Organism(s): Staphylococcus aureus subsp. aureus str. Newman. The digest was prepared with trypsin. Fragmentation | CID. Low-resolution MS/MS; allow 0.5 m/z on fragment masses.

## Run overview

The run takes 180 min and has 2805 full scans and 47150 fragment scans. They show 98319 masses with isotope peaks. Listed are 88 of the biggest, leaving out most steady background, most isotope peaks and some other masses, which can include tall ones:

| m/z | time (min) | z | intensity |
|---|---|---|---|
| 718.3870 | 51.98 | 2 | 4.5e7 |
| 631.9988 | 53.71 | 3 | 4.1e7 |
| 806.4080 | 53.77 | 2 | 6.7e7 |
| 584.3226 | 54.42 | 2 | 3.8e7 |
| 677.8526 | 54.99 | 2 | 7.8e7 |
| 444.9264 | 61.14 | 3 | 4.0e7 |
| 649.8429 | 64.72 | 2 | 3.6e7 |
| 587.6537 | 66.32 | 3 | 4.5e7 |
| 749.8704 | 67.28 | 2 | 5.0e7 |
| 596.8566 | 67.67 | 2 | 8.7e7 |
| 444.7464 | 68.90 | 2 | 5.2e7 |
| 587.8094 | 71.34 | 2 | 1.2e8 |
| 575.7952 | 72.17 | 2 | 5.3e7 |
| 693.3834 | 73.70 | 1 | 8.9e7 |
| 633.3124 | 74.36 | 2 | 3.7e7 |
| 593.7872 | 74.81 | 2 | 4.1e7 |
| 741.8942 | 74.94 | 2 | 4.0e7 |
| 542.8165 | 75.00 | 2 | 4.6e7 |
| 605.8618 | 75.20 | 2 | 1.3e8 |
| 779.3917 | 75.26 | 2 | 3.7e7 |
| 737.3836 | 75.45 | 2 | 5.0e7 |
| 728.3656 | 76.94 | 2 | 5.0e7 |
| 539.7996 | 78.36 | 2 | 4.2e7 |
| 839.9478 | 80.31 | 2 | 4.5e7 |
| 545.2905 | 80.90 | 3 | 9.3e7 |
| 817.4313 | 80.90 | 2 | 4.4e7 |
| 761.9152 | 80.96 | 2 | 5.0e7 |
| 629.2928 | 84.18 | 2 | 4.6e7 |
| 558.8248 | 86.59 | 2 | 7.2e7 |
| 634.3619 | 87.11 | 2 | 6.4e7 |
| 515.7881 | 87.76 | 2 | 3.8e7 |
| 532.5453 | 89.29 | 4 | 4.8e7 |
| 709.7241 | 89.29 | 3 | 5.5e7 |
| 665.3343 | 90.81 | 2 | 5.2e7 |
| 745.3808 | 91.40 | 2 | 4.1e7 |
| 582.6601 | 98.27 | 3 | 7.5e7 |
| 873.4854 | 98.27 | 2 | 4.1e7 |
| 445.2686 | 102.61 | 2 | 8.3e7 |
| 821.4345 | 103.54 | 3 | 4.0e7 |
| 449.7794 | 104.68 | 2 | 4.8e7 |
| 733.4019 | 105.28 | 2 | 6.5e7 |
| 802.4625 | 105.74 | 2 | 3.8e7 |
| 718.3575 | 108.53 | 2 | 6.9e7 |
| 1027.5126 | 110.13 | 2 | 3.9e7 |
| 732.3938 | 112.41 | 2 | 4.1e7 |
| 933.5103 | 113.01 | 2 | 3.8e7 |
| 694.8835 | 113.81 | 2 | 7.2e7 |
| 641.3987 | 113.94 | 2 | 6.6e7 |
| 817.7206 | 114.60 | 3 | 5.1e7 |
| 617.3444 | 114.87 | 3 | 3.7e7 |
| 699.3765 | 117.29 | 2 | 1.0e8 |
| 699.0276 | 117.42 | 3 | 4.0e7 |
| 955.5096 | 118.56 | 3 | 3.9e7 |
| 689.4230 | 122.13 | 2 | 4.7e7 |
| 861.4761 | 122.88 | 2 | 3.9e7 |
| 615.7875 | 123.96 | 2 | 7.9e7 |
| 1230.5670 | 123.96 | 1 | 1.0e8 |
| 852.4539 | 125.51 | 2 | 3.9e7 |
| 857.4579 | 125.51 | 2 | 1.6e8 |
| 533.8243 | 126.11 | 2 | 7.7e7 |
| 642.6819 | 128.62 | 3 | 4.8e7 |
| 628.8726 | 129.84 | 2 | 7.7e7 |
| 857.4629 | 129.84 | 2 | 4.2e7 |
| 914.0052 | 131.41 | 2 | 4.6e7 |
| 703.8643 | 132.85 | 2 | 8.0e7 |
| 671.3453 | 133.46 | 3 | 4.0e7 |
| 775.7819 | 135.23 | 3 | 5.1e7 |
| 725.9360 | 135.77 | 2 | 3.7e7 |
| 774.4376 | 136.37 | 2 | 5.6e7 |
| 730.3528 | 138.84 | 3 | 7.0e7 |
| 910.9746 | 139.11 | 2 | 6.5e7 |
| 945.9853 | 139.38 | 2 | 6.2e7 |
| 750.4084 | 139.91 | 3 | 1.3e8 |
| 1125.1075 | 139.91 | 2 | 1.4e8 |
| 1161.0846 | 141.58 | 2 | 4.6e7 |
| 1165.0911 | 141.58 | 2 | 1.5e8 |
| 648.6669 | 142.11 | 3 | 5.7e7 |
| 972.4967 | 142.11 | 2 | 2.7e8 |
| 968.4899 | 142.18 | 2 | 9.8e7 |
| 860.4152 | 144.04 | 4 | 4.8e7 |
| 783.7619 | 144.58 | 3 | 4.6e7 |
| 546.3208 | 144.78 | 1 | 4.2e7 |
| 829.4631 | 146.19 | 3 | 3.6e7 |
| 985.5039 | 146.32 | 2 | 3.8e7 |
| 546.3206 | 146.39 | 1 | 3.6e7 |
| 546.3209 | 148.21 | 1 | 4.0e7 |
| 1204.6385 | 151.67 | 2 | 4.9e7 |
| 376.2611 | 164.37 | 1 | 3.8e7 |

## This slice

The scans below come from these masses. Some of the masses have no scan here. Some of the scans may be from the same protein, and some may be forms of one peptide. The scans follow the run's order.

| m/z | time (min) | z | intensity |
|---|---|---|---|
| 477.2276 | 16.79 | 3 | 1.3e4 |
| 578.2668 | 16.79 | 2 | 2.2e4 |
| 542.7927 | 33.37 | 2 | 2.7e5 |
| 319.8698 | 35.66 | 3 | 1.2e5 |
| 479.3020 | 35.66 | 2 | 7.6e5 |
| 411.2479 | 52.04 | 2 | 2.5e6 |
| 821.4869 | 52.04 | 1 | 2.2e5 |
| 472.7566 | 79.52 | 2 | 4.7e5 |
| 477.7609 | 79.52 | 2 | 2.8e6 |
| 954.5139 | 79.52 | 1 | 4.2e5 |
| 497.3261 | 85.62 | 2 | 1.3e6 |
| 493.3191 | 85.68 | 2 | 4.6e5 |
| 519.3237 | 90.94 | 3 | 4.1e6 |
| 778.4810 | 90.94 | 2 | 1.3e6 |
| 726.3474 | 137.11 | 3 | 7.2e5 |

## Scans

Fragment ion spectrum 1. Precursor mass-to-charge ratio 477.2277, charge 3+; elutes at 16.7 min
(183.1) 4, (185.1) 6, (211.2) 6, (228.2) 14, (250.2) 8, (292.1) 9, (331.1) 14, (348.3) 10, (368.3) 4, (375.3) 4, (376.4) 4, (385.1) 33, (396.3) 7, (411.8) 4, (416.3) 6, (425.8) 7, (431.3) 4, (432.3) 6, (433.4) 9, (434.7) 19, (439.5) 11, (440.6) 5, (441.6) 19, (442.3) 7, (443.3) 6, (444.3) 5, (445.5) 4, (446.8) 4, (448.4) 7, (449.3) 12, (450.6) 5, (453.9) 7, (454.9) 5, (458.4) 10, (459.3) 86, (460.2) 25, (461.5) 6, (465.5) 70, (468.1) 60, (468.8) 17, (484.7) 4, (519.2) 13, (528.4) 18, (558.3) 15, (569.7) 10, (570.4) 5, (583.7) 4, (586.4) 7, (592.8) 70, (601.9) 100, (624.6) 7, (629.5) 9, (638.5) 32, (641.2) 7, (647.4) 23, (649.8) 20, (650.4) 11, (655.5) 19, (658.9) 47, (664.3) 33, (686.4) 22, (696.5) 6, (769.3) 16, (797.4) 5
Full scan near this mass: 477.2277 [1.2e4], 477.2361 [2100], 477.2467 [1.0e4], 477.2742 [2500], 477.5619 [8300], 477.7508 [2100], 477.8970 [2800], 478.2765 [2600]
Match: LNFSHGSHEEHK(+8.01) - secure, 99%
Protein: Pyruvate kinase (pyk, Q99TG5)
Fragment assignments:
228.2  b2
292.1  y2
375.3  b3
416.3  y7^2
484.7  y8^2
528.4  y9^2
569.7  b10^2
601.9  y10^2
638.5  b11^2
658.9  y11^2

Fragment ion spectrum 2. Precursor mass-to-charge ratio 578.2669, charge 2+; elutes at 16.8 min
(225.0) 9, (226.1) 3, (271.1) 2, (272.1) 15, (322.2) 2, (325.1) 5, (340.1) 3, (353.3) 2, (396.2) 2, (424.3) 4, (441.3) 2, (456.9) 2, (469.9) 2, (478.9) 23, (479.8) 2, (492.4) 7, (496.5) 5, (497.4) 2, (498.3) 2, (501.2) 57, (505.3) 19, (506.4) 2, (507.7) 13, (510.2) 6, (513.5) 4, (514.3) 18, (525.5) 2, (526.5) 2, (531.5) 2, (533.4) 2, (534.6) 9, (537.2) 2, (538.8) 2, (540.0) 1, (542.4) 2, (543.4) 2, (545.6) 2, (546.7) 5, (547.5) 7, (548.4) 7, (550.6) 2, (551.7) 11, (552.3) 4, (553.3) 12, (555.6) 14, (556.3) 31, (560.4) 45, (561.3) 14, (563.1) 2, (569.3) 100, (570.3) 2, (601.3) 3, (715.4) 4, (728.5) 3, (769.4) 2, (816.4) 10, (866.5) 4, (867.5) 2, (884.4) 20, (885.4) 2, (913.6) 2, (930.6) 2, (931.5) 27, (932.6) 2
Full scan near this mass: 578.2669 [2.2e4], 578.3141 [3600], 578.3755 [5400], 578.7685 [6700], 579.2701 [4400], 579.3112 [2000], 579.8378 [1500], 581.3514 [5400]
Match: SHDTNTIDSR(+10.01) - secure, 99%
Protein: Probable quinol oxidase subunit 3 (qoxC, Q99V38)
Fragment assignments:
225.0  b2
272.1  y2
322.2  b3-H2O
340.1  b3
534.6  y9^2
569.3  parent-H2O^2
601.3  y5
715.4  y6
816.4  y7
866.5  b8-H2O
884.4  b8
885.4  b8 isotope
931.5  y8
932.6  y8 isotope

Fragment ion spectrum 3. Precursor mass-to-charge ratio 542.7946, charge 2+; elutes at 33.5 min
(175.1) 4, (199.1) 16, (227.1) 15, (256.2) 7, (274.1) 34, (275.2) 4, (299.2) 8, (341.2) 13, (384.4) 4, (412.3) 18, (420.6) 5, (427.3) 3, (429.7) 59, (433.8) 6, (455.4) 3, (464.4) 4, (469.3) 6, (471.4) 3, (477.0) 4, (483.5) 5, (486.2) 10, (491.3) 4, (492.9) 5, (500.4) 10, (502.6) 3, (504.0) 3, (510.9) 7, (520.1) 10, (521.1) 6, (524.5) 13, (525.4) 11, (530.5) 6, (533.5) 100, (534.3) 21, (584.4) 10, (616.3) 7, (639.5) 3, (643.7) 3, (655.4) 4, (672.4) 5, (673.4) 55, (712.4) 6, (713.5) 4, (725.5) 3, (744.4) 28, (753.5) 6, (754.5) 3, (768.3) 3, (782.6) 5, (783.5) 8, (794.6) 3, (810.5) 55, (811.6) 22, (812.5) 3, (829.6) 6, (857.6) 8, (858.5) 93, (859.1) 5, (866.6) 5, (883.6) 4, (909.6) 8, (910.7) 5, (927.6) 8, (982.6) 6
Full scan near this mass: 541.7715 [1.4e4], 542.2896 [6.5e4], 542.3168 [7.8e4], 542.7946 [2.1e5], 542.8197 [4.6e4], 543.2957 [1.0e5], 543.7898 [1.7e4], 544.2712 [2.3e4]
Match: LINAGM(+15.99)NVAR(+10.01) - secure, 99%
Protein: Pyruvate kinase (pyk, Q99TG5)
Fragment assignments:
199.1  a2
227.1  b2
256.2  y2
341.2  b3
384.4  a4
412.3  b4
429.7  y8^2
486.2  y9^2
533.5  parent-H2O^2
673.4  y6
712.4  b7-H2O
744.4  y7
829.6  b8
858.5  y8

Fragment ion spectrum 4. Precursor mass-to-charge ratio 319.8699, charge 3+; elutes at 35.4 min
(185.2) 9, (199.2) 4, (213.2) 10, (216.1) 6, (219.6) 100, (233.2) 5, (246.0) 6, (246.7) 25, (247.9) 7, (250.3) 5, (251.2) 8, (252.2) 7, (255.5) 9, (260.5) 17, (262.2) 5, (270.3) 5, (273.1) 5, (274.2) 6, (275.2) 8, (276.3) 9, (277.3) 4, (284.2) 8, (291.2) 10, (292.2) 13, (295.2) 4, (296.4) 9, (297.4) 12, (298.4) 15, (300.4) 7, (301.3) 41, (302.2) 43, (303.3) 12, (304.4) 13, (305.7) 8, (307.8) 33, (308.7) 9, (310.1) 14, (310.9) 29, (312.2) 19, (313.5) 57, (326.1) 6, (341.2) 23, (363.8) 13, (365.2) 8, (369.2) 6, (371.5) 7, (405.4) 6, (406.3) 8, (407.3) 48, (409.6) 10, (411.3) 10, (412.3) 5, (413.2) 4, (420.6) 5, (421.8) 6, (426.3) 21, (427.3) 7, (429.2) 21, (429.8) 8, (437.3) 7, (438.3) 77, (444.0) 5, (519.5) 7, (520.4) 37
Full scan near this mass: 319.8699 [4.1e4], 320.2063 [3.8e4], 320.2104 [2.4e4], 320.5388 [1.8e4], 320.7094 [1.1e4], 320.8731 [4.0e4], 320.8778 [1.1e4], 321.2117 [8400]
Match: K(+8.01)GVNLPGVR(+10.01) - probable, 95%
Protein: Pyruvate kinase (pyk, Q99TG5)
Fragment assignments:
185.2  y1
219.6  y4^2
275.2  b3-H2O
276.3  y5^2 or b3-NH3
284.2  y2
341.2  y3
407.3  b4
411.3  y8^2
438.3  y4
520.4  b5

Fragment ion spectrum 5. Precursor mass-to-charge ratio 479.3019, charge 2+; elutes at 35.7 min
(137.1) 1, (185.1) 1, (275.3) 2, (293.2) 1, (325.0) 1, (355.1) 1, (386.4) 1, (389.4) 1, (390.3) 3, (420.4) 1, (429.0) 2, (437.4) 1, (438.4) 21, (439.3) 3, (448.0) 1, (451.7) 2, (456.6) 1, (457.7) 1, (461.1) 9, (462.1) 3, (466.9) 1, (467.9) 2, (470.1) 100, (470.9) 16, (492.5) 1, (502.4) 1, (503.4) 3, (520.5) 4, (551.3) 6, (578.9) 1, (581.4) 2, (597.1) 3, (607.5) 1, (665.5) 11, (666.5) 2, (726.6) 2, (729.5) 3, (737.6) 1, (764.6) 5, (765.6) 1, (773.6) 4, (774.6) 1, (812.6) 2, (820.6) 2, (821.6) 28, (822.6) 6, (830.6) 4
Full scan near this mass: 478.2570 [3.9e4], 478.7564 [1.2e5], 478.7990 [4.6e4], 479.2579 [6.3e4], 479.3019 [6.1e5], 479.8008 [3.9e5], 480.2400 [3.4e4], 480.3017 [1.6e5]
Match: K(+8.01)GVNLPGVR(+10.01) - secure, 99%
Protein: Pyruvate kinase (pyk, Q99TG5)
Fragment assignments:
390.3  b4-NH3
438.4  y4
439.3  y4 isotope
470.1  parent-H2O^2
503.4  b5-NH3
520.5  b5
551.3  y5
665.5  y6
666.5  y6 isotope
764.6  y7
765.6  y7 isotope
773.6  b8
774.6  b8 isotope
821.6  y8
822.6  y8 isotope

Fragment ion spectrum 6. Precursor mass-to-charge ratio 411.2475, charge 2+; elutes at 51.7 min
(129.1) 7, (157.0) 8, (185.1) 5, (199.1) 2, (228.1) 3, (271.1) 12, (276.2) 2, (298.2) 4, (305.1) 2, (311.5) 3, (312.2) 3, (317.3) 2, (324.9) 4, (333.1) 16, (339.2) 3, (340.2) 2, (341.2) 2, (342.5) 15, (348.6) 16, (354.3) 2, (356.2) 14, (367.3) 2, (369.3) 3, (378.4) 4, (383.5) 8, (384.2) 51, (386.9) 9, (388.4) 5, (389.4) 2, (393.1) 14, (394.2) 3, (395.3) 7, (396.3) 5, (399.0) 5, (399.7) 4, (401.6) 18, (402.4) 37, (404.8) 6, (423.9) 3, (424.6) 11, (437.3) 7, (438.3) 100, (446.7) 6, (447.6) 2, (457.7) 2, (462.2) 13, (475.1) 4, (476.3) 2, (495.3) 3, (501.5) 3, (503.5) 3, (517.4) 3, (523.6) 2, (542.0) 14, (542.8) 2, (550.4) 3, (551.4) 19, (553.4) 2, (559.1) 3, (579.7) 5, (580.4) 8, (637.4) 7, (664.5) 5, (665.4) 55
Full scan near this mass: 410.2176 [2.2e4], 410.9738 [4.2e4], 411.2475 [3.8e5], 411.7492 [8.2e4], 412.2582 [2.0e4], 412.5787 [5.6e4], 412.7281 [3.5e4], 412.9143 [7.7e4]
Compared with scan 4, this peptide measures about 136.11 Da lighter. Recurring here: that scan's y1, y3 and y4. Shifted by that mass: scan 4's b4 to 271.1 (b3 here), b5 to 384.2 (b4 here).
Match: GVNLPGVR(+10.01) - secure, 99%
Protein: Pyruvate kinase (pyk, Q99TG5)
Fragment assignments:
129.1  a2
157.0  b2
185.1  y1
271.1  b3
333.1  y6^2
341.2  y3
356.2  a4
367.3  b4-NH3
384.2  b4
402.4  parent-H2O^2
438.3  y4
551.4  y5
637.4  b7
665.4  y6

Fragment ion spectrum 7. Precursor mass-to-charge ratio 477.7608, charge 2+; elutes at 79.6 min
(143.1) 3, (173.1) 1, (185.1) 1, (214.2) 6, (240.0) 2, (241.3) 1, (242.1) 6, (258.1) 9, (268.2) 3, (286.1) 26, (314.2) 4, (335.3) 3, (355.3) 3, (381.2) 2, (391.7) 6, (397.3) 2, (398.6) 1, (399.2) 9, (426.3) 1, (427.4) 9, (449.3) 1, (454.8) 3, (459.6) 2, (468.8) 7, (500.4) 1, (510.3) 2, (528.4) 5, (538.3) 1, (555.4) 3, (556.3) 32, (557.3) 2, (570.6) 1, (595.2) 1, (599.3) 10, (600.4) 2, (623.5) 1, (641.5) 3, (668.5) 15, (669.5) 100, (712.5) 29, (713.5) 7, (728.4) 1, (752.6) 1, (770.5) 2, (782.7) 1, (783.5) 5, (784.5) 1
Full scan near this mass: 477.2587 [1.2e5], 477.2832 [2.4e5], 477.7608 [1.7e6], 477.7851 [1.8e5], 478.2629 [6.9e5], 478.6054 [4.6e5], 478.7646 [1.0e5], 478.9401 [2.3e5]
Match: DGIIELER(+10.01) - secure, 99%
Protein: Pyruvate kinase (pyk, Q99TG5)
Fragment assignments:
258.1  a3
268.2  b3-H2O
286.1  b3
314.2  y2
335.3  y5^2
391.7  y6^2
399.2  b4
427.4  y3
528.4  b5
556.3  y4
557.3  y4 isotope
641.5  b6
669.5  y5
770.5  b7

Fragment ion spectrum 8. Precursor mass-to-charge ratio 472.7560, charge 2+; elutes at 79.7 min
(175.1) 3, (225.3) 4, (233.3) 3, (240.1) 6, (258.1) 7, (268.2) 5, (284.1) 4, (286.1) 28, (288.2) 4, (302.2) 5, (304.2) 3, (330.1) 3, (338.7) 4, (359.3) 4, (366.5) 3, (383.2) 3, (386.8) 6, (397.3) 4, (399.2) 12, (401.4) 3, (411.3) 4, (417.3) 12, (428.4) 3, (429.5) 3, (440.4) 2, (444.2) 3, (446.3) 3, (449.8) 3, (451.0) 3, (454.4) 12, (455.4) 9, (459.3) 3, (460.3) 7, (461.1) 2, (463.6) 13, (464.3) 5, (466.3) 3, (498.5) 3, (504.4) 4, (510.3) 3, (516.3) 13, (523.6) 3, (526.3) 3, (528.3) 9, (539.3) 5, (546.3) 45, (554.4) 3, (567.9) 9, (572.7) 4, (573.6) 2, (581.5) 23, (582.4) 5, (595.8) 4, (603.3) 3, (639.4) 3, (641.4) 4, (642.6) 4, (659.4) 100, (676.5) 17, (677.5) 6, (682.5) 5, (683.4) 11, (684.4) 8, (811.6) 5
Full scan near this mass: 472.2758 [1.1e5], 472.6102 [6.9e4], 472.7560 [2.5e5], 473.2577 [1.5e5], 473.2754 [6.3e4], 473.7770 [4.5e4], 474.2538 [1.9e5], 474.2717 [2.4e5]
Against scan 7, this peptide measures about 10.01 Da lighter. The peaks in common include that scan's b3, b4 and b5. Moved by the same mass: scan 7's y2 to 304.2, y3 to 417.3, y4 to 546.3, y5 to 659.4.
Match: DGIIELER - secure, 99%
Protein: Pyruvate kinase (pyk, Q99TG5)
Fragment assignments:
175.1  y1
258.1  a3
268.2  b3-H2O
286.1  b3
304.2  y2
399.2  b4
417.3  y3
463.6  parent-H2O^2
510.3  b5-H2O
528.3  b5
546.3  y4
659.4  y5

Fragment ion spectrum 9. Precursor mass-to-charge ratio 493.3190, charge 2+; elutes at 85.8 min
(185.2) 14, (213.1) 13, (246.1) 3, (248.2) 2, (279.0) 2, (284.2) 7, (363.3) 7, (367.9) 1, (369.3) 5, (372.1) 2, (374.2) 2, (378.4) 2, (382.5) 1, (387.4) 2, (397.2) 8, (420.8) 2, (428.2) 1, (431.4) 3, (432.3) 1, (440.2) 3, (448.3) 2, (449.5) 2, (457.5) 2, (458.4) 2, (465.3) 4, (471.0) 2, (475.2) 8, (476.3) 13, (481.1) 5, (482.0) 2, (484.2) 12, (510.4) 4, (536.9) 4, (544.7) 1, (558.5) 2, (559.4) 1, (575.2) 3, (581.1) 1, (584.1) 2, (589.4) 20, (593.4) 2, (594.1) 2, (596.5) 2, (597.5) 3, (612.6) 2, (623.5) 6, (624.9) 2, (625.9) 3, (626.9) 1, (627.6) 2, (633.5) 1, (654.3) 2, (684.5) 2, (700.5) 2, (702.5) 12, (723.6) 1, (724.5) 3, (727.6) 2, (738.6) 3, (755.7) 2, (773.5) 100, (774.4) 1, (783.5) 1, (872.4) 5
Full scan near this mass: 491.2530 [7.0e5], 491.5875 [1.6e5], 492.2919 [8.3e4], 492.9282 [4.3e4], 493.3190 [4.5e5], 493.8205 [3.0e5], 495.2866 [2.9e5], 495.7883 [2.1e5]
Match: IVAILLDTK - secure, 99%
Protein: Pyruvate kinase (pyk, Q99TG5)
Fragment assignments:
185.2  a2
213.1  b2
248.2  y2
284.2  b3
363.3  y3
369.3  a4
387.4  y7^2
397.2  b4
476.3  y4
484.2  parent-H2O^2
510.4  b5
589.4  y5
623.5  b6
702.5  y6
738.6  b7
773.5  y7
774.4  y7 isotope

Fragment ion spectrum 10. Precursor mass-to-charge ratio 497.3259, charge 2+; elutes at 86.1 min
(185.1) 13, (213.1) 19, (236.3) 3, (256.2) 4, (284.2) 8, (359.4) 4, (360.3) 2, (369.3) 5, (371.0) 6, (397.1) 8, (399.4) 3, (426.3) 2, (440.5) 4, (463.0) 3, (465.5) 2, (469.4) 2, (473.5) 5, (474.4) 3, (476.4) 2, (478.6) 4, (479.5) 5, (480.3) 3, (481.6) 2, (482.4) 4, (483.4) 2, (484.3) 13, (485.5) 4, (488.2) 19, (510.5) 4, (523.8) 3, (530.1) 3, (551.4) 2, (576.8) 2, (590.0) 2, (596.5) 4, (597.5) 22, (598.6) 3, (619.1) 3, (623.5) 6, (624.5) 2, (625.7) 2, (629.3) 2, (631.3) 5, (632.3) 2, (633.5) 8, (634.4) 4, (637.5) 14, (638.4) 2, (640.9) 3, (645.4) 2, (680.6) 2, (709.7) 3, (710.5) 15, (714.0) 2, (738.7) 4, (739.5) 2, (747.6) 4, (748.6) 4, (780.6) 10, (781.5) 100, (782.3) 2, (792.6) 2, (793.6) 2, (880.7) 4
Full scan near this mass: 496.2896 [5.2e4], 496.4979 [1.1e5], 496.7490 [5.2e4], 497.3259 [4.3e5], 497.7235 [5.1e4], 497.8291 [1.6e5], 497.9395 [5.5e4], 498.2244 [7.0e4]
Compared with scan 9, the neutral mass is about 8.01 Da heavier. Recurring here: scan 9's b2, b3, b4, b5, b6 and b7. Shifted by that mass: that scan's y4 to 484.3, y5 to 597.5, y6 to 710.5, y7 to 781.5.
Match: IVAILLDTK(+8.01) - secure, 99%
Protein: Pyruvate kinase (pyk, Q99TG5)
Fragment assignments:
185.1  a2
213.1  b2
284.2  b3
397.1  b4
484.3  y4
485.5  y4 isotope
488.2  parent-H2O^2
510.5  b5
597.5  y5
598.6  y5 isotope
623.5  b6
624.5  b6 isotope
710.5  y6
738.7  b7
739.5  b7 isotope
781.5  y7
880.7  y8

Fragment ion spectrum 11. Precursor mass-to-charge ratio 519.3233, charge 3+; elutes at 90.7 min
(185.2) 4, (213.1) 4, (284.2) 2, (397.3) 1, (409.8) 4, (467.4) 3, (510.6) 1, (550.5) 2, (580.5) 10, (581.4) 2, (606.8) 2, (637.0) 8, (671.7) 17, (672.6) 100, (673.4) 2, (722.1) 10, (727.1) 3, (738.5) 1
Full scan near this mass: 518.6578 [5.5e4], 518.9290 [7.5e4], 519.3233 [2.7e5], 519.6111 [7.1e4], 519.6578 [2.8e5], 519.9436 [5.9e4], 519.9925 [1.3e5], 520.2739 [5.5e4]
Relative to scan 10, the neutral mass is about 562.31 Da heavier. The peaks in common include that scan's b2, b3, b4 and b7.
Match: IVAILLDTK(+8.01)GPEIR(+10.01) - secure, 99%
Protein: Pyruvate kinase (pyk, Q99TG5)
Fragment assignments:
213.1  b2
284.2  b3
397.3  b4
409.8  y7^2
467.4  y8^2
580.5  y10^2
581.4  y5
637.0  y11^2
672.6  y12^2
722.1  y13^2
738.5  b7

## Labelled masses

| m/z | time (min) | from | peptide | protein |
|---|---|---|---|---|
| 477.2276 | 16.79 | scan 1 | LNFSHGSHEEHK(+8.01) | pyk |
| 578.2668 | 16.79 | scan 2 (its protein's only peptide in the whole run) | SHDTNTIDSR(+10.01) | qoxC (rests on one peptide) |
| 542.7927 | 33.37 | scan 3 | LINAGM(+15.99)NVAR(+10.01) | pyk |
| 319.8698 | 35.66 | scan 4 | K(+8.01)GVNLPGVR(+10.01) | pyk |
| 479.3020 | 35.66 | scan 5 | K(+8.01)GVNLPGVR(+10.01) | pyk |
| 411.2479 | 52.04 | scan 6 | GVNLPGVR(+10.01) | pyk |
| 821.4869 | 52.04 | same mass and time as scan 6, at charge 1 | GVNLPGVR(+10.01) | pyk |
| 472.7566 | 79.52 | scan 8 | DGIIELER | pyk |
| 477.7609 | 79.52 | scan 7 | DGIIELER(+10.01) | pyk |
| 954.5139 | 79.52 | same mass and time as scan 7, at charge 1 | DGIIELER(+10.01) | pyk |
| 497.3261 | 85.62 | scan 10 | IVAILLDTK(+8.01) | pyk |
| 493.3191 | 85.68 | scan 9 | IVAILLDTK | pyk |
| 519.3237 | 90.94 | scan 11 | IVAILLDTK(+8.01)GPEIR(+10.01) | pyk |
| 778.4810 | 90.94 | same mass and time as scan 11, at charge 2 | IVAILLDTK(+8.01)GPEIR(+10.01) | pyk |
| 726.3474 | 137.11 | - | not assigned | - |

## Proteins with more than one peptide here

- Scans 1, 3, 4, 5, 6, 7, 8, 9, 10 and 11: 7 peptides of Pyruvate kinase (pyk, Q99TG5). These scans cover residues 23-44, 60-73, 79-86 and 156-164 of its 585 residues.